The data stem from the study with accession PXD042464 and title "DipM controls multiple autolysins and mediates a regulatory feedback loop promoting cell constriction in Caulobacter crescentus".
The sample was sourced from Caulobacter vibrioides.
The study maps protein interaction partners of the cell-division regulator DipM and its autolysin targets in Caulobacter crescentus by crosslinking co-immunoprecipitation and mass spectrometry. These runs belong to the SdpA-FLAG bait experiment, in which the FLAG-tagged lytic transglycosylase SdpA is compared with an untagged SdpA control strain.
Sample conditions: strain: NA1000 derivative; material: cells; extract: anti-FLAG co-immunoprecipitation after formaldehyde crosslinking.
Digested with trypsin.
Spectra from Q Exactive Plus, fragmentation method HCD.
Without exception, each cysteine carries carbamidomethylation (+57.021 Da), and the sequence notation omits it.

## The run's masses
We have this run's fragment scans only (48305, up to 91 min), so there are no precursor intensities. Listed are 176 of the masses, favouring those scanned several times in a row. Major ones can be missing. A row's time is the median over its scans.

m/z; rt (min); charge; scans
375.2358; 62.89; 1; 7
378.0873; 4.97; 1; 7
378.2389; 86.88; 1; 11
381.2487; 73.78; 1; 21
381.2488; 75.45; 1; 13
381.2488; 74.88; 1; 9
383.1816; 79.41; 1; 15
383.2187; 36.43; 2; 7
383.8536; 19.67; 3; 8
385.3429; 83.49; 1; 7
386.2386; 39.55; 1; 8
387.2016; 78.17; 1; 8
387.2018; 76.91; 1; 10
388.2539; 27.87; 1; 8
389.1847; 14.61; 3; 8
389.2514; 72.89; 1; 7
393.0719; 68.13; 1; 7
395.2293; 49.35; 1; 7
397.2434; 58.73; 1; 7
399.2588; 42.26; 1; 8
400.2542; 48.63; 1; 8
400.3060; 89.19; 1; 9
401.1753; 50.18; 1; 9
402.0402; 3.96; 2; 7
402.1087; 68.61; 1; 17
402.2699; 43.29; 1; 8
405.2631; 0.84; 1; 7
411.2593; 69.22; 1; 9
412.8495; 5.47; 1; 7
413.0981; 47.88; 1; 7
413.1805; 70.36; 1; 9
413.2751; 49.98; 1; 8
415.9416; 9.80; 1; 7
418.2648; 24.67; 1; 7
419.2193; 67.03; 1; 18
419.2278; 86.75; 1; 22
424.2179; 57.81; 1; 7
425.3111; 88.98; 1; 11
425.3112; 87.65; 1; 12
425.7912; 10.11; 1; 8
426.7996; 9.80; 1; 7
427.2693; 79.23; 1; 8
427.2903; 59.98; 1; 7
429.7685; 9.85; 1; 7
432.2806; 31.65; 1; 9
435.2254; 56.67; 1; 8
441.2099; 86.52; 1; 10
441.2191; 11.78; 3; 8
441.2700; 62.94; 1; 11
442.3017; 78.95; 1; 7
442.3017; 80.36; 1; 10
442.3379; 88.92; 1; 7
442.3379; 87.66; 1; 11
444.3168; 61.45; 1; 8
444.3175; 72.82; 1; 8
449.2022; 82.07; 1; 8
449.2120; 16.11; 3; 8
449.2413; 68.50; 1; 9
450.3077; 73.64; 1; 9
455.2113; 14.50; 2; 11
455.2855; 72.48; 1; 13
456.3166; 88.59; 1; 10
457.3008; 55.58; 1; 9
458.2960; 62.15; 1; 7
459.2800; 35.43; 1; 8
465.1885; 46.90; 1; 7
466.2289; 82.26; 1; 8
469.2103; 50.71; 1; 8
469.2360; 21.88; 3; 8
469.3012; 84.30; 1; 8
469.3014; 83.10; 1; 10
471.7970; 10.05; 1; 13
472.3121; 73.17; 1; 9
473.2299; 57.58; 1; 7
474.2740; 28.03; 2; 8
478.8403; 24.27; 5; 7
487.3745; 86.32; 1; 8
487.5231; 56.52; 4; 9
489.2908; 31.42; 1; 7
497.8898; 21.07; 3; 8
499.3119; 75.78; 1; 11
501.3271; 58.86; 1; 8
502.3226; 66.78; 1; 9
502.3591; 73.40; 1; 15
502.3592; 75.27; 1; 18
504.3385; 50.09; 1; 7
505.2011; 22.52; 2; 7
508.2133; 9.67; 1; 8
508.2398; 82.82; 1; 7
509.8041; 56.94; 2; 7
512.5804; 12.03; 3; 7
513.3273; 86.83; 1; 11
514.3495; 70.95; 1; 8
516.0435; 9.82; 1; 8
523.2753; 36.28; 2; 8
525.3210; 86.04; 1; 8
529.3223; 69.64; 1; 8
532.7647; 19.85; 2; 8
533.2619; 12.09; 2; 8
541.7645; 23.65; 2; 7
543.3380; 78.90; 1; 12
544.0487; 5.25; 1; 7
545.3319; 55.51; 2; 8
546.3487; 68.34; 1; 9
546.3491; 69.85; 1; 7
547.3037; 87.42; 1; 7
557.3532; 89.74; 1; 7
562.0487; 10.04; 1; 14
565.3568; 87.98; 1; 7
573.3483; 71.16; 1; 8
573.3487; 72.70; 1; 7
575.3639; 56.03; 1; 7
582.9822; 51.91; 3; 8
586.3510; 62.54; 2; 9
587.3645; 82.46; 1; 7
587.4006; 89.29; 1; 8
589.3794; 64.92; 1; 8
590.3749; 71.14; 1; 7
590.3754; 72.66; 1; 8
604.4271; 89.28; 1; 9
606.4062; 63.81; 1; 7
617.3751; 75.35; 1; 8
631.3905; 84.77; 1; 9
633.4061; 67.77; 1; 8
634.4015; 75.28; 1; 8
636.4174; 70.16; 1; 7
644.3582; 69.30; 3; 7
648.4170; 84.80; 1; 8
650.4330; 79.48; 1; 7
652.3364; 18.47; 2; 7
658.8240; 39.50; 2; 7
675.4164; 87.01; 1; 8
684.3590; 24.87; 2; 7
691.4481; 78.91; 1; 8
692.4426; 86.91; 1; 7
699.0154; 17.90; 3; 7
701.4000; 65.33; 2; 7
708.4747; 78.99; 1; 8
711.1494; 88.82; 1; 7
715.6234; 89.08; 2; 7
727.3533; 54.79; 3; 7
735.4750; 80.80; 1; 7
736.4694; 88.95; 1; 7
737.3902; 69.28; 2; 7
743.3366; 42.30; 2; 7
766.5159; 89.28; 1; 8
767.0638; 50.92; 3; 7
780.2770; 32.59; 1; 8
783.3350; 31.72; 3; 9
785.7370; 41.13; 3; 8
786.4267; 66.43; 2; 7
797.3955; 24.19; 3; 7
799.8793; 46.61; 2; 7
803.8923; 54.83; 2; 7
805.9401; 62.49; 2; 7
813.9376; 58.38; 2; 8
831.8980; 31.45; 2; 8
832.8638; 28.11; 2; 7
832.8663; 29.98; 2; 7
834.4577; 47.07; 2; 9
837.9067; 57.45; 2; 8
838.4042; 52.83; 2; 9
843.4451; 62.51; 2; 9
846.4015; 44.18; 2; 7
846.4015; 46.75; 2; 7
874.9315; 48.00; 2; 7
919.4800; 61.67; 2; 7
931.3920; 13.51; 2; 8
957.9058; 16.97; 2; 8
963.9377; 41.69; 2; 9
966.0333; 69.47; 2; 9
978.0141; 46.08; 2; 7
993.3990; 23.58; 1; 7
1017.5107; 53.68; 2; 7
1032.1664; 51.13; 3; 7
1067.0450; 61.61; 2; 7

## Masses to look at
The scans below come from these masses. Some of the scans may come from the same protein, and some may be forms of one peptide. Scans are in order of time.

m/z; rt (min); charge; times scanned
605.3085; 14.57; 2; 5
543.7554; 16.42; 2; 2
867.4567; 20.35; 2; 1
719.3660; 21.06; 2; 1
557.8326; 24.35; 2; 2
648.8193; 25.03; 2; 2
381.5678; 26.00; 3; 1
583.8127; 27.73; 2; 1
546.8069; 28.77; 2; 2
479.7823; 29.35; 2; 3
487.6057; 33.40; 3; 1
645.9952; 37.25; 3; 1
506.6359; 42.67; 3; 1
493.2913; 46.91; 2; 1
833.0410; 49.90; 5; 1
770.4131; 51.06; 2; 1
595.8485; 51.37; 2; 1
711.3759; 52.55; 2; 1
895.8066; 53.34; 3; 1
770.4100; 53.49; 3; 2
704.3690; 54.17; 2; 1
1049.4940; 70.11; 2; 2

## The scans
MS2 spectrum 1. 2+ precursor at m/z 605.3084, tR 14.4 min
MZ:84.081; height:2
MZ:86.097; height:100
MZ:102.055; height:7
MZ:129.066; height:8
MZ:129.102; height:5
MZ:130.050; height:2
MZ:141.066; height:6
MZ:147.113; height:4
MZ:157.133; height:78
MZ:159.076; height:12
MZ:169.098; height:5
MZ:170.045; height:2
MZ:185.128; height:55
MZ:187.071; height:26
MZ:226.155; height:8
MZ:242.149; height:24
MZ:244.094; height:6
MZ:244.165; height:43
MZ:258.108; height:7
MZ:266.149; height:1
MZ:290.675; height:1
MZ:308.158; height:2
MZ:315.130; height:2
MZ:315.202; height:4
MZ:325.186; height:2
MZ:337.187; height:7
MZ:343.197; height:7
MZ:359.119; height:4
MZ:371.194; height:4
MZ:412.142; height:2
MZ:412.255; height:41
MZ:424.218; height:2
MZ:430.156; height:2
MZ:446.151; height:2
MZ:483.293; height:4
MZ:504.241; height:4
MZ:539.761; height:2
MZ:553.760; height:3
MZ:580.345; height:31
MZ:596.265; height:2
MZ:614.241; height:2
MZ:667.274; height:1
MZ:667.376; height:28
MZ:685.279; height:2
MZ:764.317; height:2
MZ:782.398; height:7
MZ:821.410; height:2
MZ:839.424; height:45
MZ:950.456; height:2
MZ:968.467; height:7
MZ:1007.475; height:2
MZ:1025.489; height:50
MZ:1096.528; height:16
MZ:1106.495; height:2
Leading candidate: LAGEGDSPAPAPK (very high)
Source protein: Acetyltransferase component of pyruvate dehydrogenase complex (CCNA_01803, A0A0H3C893)
Assignments:
imm(K-NH3): 84.081
imm(L/I): 86.097
imm(E): 102.055
int(AG): 129.066
y1-H2O: 129.102
y1: 147.113
a2: 157.133
int(GE-CO): 159.076
int(PA): 169.098
b2: 185.128
int(GE): 187.071
y2-H2O: 226.155
b3: 242.149
int(GEG): 244.094
y2: 244.165
int(AGE): 258.108
int(PAP): 266.149
y6^2: 290.675
int(AGEG): 315.130
y3: 315.202
y7-H2O^2: 325.186
int(PAPA): 337.187
a4: 343.197
int(GEGD): 359.119
b4: 371.194
y4: 412.255
y5: 483.293
y11-H2O^2: 504.241
y12-H2O^2: 539.761
y6: 580.345
y7: 667.376
y8: 782.398
y9-H2O: 821.410
y9: 839.424
y10-H2O: 950.456
y10: 968.467
y11-H2O: 1007.475
y11: 1025.489
y12: 1096.528

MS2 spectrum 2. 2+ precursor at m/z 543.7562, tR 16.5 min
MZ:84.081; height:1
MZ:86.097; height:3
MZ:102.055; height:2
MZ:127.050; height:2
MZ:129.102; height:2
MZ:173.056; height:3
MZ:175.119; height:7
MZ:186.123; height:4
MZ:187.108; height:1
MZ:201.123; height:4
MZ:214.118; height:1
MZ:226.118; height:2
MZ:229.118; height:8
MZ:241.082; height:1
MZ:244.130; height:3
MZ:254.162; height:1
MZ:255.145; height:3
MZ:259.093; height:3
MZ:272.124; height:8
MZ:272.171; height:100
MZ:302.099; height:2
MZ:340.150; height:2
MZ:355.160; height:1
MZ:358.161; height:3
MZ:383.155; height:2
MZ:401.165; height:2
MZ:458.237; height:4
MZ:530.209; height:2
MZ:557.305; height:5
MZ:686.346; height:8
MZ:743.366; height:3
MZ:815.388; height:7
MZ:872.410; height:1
Leading candidate: GDVEEVADPR (very high)
Source protein: Phosphomethylpyrimidine synthase (thiC, B8GX84)
Assignments:
imm(E): 102.055
b2: 173.056
y1: 175.119
int(VE-CO): 201.123
int(VE): 229.118
int(EE-H2O): 241.082
a3: 244.130
y2-H2O: 254.162
y2-NH3: 255.145
int(EE): 259.093
b3: 272.124
y2: 272.171
int(VEE-H2O): 340.150
int(VEE): 358.161
b4-H2O: 383.155
b4: 401.165
y4: 458.237
b5: 530.209
y5: 557.305
y6: 686.346
y7: 815.388

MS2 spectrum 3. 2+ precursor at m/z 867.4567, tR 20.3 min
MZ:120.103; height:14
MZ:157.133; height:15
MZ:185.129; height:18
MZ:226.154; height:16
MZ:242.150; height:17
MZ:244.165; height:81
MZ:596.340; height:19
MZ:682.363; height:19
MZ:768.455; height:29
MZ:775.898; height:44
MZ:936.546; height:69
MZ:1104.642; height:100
Compared with scan 1, this peptide measures about 524.30 Da heavier. Shared peaks include scan 1's b2, b3 and y2. Moved by the same mass: scan 1's y4 to 936.546 (y9 here), y6 to 1104.642 (y11 here).
Leading candidate: LAGEGDSPAPAPKVEAPK (high)
Source protein: Acetyltransferase component of pyruvate dehydrogenase complex (CCNA_01803, A0A0H3C893)
Assignments:
a2: 157.133
b2: 185.129
y2-H2O: 226.154
b3: 242.150
y2: 244.165
y12^2: 596.340
y14^2: 682.363
y7: 768.455
y9: 936.546
y11: 1104.642

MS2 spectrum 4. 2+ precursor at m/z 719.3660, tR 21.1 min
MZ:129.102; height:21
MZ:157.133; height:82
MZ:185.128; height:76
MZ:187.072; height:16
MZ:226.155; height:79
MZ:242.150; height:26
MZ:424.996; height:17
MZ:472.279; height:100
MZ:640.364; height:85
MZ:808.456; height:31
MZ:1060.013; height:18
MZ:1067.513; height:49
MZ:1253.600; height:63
Relative to scan 1, this peptide measures about 228.12 Da heavier. The peaks in common include that scan's b2 and b3. Shifted by that mass: scan 1's y2 to 472.279 (y4 here), y4 to 640.364 (y6 here), y6 to 808.456 (y8 here), y11 to 1253.600 (y13 here).
Leading candidate: LAGEGDSPAPAPKVE (high)
Source protein: Acetyltransferase component of pyruvate dehydrogenase complex (CCNA_01803, A0A0H3C893)
Assignments:
a2: 157.133
b2: 185.128
int(GE): 187.072
int(PK): 226.155
b3: 242.150
y4: 472.279
y6: 640.364
y8: 808.456
y13: 1253.600

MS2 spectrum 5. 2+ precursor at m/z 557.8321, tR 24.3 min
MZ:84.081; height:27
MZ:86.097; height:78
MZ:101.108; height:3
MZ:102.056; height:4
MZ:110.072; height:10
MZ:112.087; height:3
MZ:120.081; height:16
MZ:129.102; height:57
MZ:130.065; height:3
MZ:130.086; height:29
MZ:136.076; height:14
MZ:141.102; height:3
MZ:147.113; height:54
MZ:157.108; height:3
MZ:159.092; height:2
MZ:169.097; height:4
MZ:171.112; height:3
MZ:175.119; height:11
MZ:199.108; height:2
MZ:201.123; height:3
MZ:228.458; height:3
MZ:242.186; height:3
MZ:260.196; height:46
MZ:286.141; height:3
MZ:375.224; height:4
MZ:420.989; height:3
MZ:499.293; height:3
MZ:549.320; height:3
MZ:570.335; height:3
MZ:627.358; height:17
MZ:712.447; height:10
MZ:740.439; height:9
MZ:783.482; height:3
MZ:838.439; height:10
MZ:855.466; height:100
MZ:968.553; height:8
Leading candidate: RLASAAGLDLK (very high)
Source protein: Acetyltransferase component of pyruvate dehydrogenase complex (CCNA_01803, A0A0H3C893)
Assignments:
imm(K-NH3): 84.081
imm(L/I): 86.097
imm(K): 101.108
imm(R-NH3): 112.087
y1-H2O: 129.102
y1-NH3: 130.086
y1: 147.113
int(GL): 171.112
y2-H2O: 242.186
y2: 260.196
int(GLD): 286.141
y3: 375.224
b5: 499.293
prec-NH3^2: 549.320
b6: 570.335
b7: 627.358
a8: 712.447
b8: 740.439
b9-NH3: 838.439
b9: 855.466
b10: 968.553

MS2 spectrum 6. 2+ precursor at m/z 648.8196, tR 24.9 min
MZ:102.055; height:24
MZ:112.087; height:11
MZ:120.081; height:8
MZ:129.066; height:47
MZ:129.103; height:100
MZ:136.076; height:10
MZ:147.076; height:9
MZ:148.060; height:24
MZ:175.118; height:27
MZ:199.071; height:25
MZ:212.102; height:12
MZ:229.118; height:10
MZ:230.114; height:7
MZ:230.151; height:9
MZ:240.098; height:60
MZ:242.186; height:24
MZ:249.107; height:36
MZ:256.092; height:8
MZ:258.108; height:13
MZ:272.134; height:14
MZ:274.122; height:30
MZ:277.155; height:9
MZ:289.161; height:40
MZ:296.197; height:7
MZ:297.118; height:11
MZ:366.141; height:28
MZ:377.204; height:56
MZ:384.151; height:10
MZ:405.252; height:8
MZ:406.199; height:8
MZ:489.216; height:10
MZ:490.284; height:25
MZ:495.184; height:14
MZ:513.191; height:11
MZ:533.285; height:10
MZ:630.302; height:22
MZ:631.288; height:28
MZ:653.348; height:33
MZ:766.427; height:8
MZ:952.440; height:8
Leading candidate: EQGSEIYLKTE (very high)
Source protein: Phosphomethylpyrimidine synthase (thiC, B8GX84)
Assignments:
a1: 102.055
imm(Y): 136.076
y1: 148.060
a2: 230.114
b2-H2O: 240.098
y2: 249.107
b2: 258.108
b3-H2O: 297.118
y3: 377.204
b4-H2O: 384.151
y4: 490.284
b5-H2O: 513.191
y5: 653.348
y6: 766.427

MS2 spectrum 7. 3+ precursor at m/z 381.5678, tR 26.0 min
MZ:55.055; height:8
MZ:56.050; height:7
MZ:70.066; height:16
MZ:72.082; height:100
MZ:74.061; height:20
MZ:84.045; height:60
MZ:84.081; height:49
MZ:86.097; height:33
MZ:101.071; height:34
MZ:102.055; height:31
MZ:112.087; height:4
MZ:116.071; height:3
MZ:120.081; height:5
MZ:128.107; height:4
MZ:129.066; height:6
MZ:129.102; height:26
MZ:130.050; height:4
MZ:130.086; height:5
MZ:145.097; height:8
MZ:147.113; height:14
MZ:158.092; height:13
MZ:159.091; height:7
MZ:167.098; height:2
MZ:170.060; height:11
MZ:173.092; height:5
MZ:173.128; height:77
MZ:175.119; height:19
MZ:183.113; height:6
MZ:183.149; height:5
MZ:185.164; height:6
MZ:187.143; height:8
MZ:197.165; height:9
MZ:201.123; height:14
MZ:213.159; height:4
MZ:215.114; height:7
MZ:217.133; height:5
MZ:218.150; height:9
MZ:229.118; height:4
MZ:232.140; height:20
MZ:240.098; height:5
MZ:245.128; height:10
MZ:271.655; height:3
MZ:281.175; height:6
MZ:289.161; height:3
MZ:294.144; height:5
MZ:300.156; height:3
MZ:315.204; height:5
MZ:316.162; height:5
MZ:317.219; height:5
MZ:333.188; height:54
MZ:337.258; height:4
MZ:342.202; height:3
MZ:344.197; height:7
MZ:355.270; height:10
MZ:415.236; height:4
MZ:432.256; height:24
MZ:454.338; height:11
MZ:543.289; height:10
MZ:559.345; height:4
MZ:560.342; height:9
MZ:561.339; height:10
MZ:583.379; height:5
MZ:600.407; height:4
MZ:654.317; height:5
Leading candidate: KLLVEQVTGR (very high)
Source protein: Malonyl CoA-acyl carrier protein transacylase (CCNA_01746, A0A0H3C853)
Assignments:
imm(V): 72.082
imm(T): 74.061
imm(E-H2O): 84.045
imm(K-NH3): 84.081
imm(L/I): 86.097
imm(Q): 101.071
imm(E): 102.055
imm(R-NH3): 112.087
y1-NH3: 158.092
y3^2: 167.098
y1: 175.119
y2-NH3: 215.114
y2: 232.140
y5-H2O^2: 271.655
y3-NH3: 316.162
y3: 333.188
b3-H2O: 337.258
int(LVE): 342.202
b3: 355.270
y4: 432.256
b4: 454.338
y5-NH3: 543.289
b5: 583.379

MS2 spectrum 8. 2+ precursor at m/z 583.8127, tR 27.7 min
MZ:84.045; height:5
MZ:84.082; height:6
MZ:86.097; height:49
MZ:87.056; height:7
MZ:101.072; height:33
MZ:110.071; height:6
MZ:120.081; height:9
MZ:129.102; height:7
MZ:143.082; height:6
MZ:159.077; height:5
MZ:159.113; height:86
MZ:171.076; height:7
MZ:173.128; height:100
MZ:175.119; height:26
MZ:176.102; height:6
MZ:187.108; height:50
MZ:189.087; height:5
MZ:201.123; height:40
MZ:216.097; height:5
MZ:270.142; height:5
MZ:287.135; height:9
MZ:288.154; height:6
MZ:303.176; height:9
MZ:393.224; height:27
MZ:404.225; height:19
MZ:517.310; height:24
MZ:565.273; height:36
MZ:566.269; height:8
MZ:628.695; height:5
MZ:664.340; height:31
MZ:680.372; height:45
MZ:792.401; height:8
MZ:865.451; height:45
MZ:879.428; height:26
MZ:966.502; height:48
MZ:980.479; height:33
Leading candidate: SLTGQYLTGAR (very high)
Source protein: UvrABC system protein A (uvrA, A0A0H3CB72)
Assignments:
imm(Q-NH3): 84.045
imm(L/I): 86.097
imm(Q): 101.072
int(TG): 159.077
a2: 173.128
y1: 175.119
b2: 201.123
int(TGQ): 287.135
y3: 303.176
y4: 404.225
y5: 517.310
y6: 680.372
y8: 865.451
y9: 966.502
Further peaks fit a co-eluting peptide: SVTSQVGDAFR (2+), giving b2 187.108, b3 288.154, y3 393.224, y5 565.273, y6 664.340, y7 792.401, y8 879.428, y9 980.479

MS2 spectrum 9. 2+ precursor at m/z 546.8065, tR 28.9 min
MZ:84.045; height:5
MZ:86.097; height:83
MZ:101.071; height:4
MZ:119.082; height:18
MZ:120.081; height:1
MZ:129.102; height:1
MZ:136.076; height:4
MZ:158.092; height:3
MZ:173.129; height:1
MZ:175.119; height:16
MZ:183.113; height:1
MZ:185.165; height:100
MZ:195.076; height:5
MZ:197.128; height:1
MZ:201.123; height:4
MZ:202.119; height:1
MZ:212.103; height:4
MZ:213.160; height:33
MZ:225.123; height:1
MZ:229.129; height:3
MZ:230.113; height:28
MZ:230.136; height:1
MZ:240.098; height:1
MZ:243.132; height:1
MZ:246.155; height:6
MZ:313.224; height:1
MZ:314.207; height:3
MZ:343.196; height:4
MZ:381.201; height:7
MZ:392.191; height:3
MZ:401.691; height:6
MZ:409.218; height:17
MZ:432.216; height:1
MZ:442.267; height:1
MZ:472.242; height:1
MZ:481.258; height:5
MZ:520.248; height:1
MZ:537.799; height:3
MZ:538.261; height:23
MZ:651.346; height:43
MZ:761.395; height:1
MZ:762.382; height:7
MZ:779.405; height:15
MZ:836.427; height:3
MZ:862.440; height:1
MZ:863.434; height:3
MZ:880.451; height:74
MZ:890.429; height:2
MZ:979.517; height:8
Leading candidate: LVTQLEYAR (very high)
Source protein: Phosphomethylpyrimidine synthase (thiC, B8GX84)
Assignments:
imm(E-H2O): 84.045
imm(L/I): 86.097
imm(Q): 101.071
imm(Y): 136.076
y1-NH3: 158.092
int(VT-CO): 173.129
y1: 175.119
int(VT-H2O): 183.113
a2: 185.165
int(VT): 201.123
int(TQ-CO): 202.119
int(TQ-H2O): 212.103
b2: 213.160
int(LE-H2O): 225.123
y2-NH3: 229.129
int(TQ): 230.113
int(LE): 243.132
y2: 246.155
b3: 314.207
int(TQL): 343.196
y6-H2O^2: 381.201
y3-NH3: 392.191
y3: 409.218
y7-NH3^2: 432.216
b4: 442.267
int(TQLE): 472.242
y8-H2O^2: 481.258
y4-H2O: 520.248
prec-H2O^2: 537.799
y4: 538.261
y5: 651.346
y6-H2O: 761.395
y6-NH3: 762.382
y6: 779.405
y7-H2O: 862.440
y7: 880.451
y8: 979.517

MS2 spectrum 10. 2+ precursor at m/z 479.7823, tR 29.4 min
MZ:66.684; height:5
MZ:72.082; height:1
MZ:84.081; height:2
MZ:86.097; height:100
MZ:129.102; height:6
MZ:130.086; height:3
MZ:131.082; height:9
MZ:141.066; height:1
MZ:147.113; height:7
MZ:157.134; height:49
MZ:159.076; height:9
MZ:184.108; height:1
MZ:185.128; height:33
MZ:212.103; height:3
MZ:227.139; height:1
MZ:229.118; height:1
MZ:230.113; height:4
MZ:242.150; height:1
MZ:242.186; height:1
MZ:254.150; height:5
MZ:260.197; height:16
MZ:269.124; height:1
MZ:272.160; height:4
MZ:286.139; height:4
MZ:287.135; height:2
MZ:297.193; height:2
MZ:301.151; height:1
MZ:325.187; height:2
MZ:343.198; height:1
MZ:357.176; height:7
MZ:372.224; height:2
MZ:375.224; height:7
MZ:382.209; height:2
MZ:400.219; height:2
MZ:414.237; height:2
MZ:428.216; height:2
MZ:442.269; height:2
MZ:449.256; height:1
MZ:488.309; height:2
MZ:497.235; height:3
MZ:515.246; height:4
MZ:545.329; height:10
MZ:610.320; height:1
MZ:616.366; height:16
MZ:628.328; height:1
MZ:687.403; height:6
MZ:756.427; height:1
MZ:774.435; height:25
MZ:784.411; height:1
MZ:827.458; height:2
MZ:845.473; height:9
Compared with scan 5, this peptide measures about 156.10 Da lighter. Recurring here: scan 5's y1, y2 and y3. Moved by the same mass: that scan's b5 to 343.198 (b4 here), b6 to 414.237 (b5 here).
Leading candidate: LASAAGLDLK (very high)
Source protein: Acetyltransferase component of pyruvate dehydrogenase complex (CCNA_01803, A0A0H3C893)
Assignments:
imm(K-NH3): 84.081
imm(L/I): 86.097
y1-H2O: 129.102
y1-NH3: 130.086
int(AS-CO): 131.082
int(AS-H2O): 141.066
y1: 147.113
a2: 157.134
int(AS): 159.076
b2: 185.128
int(ASA-H2O): 212.103
int(LD): 229.118
int(ASA): 230.113
int(AGL): 242.150
y2-H2O: 242.186
b3-H2O: 254.150
y2: 260.197
b3: 272.160
int(GLD): 286.139
int(SAAG): 287.135
int(ASAA): 301.151
b4-H2O: 325.187
b4: 343.198
int(AGLD): 357.176
y3: 375.224
b5: 414.237
y4: 488.309
y5: 545.329
y6: 616.366
y7: 687.403
y8-H2O: 756.427
y8: 774.435
y9-H2O: 827.458
y9: 845.473

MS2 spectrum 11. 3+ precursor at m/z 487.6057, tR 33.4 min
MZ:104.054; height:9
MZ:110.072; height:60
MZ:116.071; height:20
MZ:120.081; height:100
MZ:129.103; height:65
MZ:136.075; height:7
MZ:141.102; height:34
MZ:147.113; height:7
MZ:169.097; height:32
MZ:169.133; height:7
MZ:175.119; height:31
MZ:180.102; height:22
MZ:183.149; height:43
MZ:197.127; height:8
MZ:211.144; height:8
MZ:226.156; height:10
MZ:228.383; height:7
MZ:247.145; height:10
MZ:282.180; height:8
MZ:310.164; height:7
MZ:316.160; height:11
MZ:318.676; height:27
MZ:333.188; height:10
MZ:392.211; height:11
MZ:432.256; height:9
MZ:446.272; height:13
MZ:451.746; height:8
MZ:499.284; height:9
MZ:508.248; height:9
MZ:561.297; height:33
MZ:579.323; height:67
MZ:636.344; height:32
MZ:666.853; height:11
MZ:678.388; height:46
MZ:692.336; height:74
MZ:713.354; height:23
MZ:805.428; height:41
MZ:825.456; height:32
Leading candidate: KAGIEHFVFVTGR (very high)
Source protein: UTP--glucose-1-phosphate uridylyltransferase (CCNA_03752, A0A0H3CCD6)
Assignments:
imm(H): 110.072
b3-H2O^2: 120.081
y1: 175.119
int(FV): 247.145
b6-NH3^2: 310.164
y3-NH3: 316.160
b6^2: 318.676
y3: 333.188
b7^2: 392.211
y4: 432.256
b5: 499.284
y5: 579.323
b6: 636.344
y12^2: 666.853
y6: 678.388
y7: 825.456

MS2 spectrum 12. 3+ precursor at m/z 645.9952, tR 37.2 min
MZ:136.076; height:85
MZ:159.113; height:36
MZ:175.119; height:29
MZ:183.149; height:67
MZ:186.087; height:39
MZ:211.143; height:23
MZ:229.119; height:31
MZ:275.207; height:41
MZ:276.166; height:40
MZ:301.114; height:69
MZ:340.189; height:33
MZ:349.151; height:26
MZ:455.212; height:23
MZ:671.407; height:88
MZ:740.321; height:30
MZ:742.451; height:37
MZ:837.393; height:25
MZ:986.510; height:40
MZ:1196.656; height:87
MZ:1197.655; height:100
Leading candidate: IDGQYYPIEDAPALDKK (high)
Source protein: UvrABC system protein A (uvrA, A0A0H3CB72)
Assignments:
imm(Y): 136.076
int(PI-CO): 183.149
int(GQ): 186.087
int(PI): 211.143
b2: 229.119
y2: 275.207
int(DGQ): 301.114
int(PIE): 340.189
int(GQY): 349.151
int(PIED): 455.212
y6: 671.407
b6: 740.321
y7: 742.451
b7: 837.393
y9: 986.510
y11: 1196.656
y11 13C: 1197.655

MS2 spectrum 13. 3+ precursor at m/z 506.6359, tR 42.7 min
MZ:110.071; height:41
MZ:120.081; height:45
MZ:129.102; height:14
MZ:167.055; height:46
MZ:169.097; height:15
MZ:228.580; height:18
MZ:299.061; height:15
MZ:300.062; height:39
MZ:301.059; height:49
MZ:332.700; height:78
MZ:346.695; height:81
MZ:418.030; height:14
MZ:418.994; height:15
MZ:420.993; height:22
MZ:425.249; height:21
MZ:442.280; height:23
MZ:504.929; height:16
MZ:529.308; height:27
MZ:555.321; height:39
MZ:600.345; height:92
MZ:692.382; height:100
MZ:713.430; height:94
Leading candidate: GLRLDHILASPGLR (high)
Source protein: Exodeoxyribonuclease III (CCNA_03821, A0A0H3CG43)
Assignments:
imm(H): 110.071
b6^2: 346.695
y4-NH3: 425.249
y4: 442.280
y5: 529.308
b5: 555.321
y6: 600.345
b6: 692.382
y7: 713.430

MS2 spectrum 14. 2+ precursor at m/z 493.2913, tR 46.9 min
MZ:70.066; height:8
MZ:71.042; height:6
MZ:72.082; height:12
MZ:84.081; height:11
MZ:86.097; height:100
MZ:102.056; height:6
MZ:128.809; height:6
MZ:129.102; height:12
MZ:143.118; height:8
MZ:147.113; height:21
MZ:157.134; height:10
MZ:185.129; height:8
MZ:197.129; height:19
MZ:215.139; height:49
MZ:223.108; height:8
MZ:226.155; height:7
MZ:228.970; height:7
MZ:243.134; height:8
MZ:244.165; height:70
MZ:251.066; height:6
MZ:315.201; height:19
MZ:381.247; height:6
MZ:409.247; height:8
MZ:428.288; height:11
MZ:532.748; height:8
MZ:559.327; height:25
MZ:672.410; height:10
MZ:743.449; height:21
Leading candidate: ELALMLAPK (very high)
Source protein: Peptide chain release factor 1 (prfA, Q9A9V5)
Assignments:
imm(P): 70.066
imm(K-NH3): 84.081
imm(L/I): 86.097
a1: 102.056
y1-H2O: 129.102
y1: 147.113
int(LA-CO): 157.134
int(LA): 185.129
a2: 215.139
y2-H2O: 226.155
b2: 243.134
y2: 244.165
y3: 315.201
b4-H2O: 409.247
y4: 428.288
y5: 559.327
y6: 672.410
y7: 743.449

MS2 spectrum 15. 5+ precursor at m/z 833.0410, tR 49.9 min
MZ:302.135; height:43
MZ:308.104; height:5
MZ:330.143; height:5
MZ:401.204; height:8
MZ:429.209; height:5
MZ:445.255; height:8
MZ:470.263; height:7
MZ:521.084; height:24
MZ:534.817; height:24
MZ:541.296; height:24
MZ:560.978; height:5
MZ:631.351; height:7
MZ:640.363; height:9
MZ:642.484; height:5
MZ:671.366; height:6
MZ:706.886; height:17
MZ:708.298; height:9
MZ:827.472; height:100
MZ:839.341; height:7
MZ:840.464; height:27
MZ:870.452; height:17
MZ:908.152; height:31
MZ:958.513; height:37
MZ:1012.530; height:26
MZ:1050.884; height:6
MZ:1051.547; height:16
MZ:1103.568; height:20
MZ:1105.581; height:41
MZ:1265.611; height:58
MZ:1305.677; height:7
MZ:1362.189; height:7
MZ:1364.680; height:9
Leading candidate: no reliable match
Some peaks fit a peptide that may have been co-isolated: TAEVCFMPVSVGGGVR (2+), giving b3 302.135, b4 401.204, y5 445.255, y7 631.351, b6 708.298, y9 827.472, b7 839.341, y10 958.513, y11 1105.581, y12 1265.611, y13 1364.680

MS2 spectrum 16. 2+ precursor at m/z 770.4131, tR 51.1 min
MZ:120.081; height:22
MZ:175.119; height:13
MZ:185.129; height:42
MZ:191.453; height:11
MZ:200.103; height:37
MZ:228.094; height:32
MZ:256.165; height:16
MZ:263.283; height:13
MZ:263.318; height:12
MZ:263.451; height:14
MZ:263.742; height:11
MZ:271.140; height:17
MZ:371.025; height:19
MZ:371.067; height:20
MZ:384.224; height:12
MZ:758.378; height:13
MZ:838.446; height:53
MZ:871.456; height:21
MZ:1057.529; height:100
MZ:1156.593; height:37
Leading candidate: LAAQVGELTAFTYR (very high)
Source protein: Uncharacterized protein (CCNA_01371, A0A0H3C971)
Assignments:
imm(F): 120.081
y1: 175.119
b2: 185.129
int(AQ): 200.103
b3: 256.165
int(AAQ): 271.140
b4: 384.224
y6: 758.378
y7: 871.456
y9: 1057.529
y10: 1156.593

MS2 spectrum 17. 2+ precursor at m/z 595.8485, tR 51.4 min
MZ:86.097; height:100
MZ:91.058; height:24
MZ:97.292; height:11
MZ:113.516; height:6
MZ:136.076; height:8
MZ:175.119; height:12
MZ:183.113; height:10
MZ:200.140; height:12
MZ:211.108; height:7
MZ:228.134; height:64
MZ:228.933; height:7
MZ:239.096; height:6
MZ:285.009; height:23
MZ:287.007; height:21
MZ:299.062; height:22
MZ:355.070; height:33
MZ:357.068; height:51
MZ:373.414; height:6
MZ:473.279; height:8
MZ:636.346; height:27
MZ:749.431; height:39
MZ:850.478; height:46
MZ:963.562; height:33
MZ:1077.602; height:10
Leading candidate: INLTLYNLAR (very high)
Source protein: Peptide chain release factor 1 (prfA, Q9A9V5)
Assignments:
imm(L/I): 86.097
imm(Y): 136.076
y1: 175.119
a2: 200.140
b2-NH3: 211.108
b2: 228.134
y4: 473.279
y5: 636.346
y6: 749.431
y7: 850.478
y8: 963.562
y9: 1077.602

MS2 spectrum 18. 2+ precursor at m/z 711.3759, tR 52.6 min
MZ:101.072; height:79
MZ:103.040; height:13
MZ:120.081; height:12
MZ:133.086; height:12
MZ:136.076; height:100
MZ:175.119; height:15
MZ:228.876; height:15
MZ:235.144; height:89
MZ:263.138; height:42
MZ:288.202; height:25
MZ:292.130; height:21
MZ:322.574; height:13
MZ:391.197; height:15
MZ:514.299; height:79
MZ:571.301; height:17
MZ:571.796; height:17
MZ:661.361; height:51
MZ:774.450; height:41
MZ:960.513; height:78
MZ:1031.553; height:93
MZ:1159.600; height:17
Leading candidate: VYQAGELFPELR (very high)
Source protein: Phosphomethylpyrimidine synthase (thiC, B8GX84)
Assignments:
imm(Q): 101.072
imm(F): 120.081
imm(Y): 136.076
y1: 175.119
a2: 235.144
b2: 263.138
y2: 288.202
int(YQ): 292.130
b3: 391.197
y4: 514.299
y10-H2O^2: 571.301
y10-NH3^2: 571.796
y5: 661.361
y6: 774.450
y8: 960.513
y9: 1031.553
y10: 1159.600

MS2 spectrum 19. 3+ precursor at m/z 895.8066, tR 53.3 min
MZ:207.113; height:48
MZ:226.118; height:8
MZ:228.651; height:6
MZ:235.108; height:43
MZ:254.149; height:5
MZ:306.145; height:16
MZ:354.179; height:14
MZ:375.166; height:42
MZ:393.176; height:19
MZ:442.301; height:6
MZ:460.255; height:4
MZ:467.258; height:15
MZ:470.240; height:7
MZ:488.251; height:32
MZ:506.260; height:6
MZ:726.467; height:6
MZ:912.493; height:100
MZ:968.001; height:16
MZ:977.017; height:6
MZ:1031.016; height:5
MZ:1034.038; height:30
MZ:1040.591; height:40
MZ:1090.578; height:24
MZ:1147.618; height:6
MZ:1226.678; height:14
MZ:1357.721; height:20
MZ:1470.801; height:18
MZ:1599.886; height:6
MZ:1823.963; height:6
Leading candidate: SFASIINEPQGAIMSVGAGEQRPVVK (very high)
Source protein: Acetyltransferase component of pyruvate dehydrogenase complex (CCNA_01803, A0A0H3C893)
Assignments:
a2: 207.113
int(PQ): 226.118
b2: 235.108
b3: 306.145
int(PQGA): 354.179
b4-H2O: 375.166
b4: 393.176
y4: 442.301
int(PQGAI): 467.258
b5-H2O: 488.251
b5: 506.260
y6: 726.467
y18^2: 912.493
y19-H2O^2: 968.001
y19^2: 977.017
y20^2: 1034.038
y10: 1040.591
y21^2: 1090.578
y12: 1226.678
y13: 1357.721
y14: 1470.801
y18: 1823.963

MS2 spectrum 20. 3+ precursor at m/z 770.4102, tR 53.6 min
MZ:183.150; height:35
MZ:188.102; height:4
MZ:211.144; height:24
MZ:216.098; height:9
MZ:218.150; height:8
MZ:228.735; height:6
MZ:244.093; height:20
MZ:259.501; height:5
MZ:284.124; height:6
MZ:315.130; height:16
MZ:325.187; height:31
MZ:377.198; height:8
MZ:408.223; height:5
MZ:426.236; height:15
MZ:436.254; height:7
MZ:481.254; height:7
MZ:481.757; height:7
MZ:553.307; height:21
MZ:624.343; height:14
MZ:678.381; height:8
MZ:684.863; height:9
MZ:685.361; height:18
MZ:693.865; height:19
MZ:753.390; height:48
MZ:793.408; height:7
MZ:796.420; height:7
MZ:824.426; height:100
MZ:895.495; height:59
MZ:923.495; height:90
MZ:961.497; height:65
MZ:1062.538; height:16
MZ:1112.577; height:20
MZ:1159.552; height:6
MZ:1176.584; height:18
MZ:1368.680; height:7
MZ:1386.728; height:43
Leading candidate: RIAPDAEAVPLNTPADLEAFAK (very high)
Source protein: Malonyl CoA-acyl carrier protein transacylase (CCNA_01746, A0A0H3C853)
Assignments:
int(PL-CO): 183.150
int(NT-CO): 188.102
int(PL): 211.144
int(NT): 216.098
y2: 218.150
int(APD): 284.124
int(PLN): 325.187
b7^2: 377.198
int(PLNT): 426.236
y4: 436.254
y9^2: 481.254
y9^2 13C: 481.757
b5: 553.307
b6: 624.343
y6: 678.381
y13-H2O^2: 684.863
y13-NH3^2: 685.361
y13^2: 693.865
b7: 753.390
y7: 793.408
b8: 824.426
a9: 895.495
b9: 923.495
y9: 961.497
y10: 1062.538
y11-NH3: 1159.552
y11: 1176.584
y13: 1386.728

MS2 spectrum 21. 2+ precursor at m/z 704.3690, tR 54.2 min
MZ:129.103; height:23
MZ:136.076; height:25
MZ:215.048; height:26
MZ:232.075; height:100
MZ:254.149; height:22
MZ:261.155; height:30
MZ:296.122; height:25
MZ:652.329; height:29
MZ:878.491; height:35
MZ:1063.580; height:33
Leading candidate: ACLGQLIDLYNK (high)
Source protein: UTP--glucose-1-phosphate uridylyltransferase (CCNA_03752, A0A0H3CCD6)
Assignments:
y1-H2O: 129.103
imm(Y): 136.076
b2: 232.075
y2: 261.155
y5: 652.329
y7: 878.491
y9: 1063.580

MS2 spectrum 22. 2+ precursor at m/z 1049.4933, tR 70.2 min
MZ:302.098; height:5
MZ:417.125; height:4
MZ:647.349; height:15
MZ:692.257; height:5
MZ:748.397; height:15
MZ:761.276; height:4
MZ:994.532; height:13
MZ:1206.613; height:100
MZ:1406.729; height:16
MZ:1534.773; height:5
Leading candidate: DGEDFGASIPDFVTPEFVR (high)
Source protein: Phosphomethylpyrimidine synthase (thiC, B8GX84)
Assignments:
b3: 302.098
b4: 417.125
y5: 647.349
b7: 692.257
y6: 748.397
b8-H2O: 761.276
y8: 994.532
y10: 1206.613
y12: 1406.729

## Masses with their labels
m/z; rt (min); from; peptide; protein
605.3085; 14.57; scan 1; LAGEGDSPAPAPK; Acetyltransferase component of pyruvate dehydrogenase complex (A0A0H3C893)
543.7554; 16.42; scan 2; GDVEEVADPR; thiC
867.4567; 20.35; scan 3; LAGEGDSPAPAPKVEAPK; Acetyltransferase component of pyruvate dehydrogenase complex (A0A0H3C893)
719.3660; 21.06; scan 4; LAGEGDSPAPAPKVE; Acetyltransferase component of pyruvate dehydrogenase complex (A0A0H3C893)
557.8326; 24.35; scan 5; RLASAAGLDLK; Acetyltransferase component of pyruvate dehydrogenase complex (A0A0H3C893)
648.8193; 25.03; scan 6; EQGSEIYLKTE; thiC
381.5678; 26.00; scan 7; KLLVEQVTGR; Malonyl CoA-acyl carrier protein transacylase (A0A0H3C853)
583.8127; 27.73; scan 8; SLTGQYLTGAR; uvrA
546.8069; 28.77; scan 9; LVTQLEYAR; thiC
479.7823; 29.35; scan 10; LASAAGLDLK; Acetyltransferase component of pyruvate dehydrogenase complex (A0A0H3C893)
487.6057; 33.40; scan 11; KAGIEHFVFVTGR; UTP--glucose-1-phosphate uridylyltransferase (A0A0H3CCD6)
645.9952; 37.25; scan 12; IDGQYYPIEDAPALDKK; uvrA
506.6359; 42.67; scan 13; GLRLDHILASPGLR; Exodeoxyribonuclease III (A0A0H3CG43)
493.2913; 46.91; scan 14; ELALMLAPK; prfA
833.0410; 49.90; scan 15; unassigned; -
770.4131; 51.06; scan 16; LAAQVGELTAFTYR; Uncharacterized protein (A0A0H3C971)
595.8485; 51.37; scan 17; INLTLYNLAR; prfA
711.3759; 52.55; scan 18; VYQAGELFPELR; thiC
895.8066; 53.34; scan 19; SFASIINEPQGAIMSVGAGEQRPVVK; Acetyltransferase component of pyruvate dehydrogenase complex (A0A0H3C893)
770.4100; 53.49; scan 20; RIAPDAEAVPLNTPADLEAFAK; Malonyl CoA-acyl carrier protein transacylase (A0A0H3C853)
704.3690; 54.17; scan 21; ACLGQLIDLYNK; UTP--glucose-1-phosphate uridylyltransferase (A0A0H3CCD6)
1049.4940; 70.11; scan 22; DGEDFGASIPDFVTPEFVR; thiC

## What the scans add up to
- Scans 1, 3, 4, 5, 10 and 19: 6 peptides of Acetyltransferase component of pyruvate dehydrogenase complex (CCNA_01803, A0A0H3C893). These scans cover residues 77-94, 132-142 and 358-383 of its 428 residues.
- Scans 2, 6, 9, 18 and 22: 5 peptides of Phosphomethylpyrimidine synthase (thiC, B8GX84). These scans cover residues 25-36, 87-96, 130-138, 166-184 and 602-612 of its 612 residues.
- Scans 7 and 20: 2 peptides of Malonyl CoA-acyl carrier protein transacylase (CCNA_01746, A0A0H3C853). These scans cover residues 248-257 and 291-312 of its 314 residues.
- Scans 8 and 12: 2 peptides of UvrABC system protein A (uvrA, A0A0H3CB72). These scans cover residues 183-199 and 596-606 of its 968 residues.
- Scans 11 and 21: 2 peptides of UTP--glucose-1-phosphate uridylyltransferase (CCNA_03752, A0A0H3CCD6). These scans cover residues 54-66 and 148-159 of its 298 residues.
- Scans 14 and 17: 2 peptides of Peptide chain release factor 1 (prfA, Q9A9V5). These scans cover residues 91-99 and 316-325 of its 356 residues.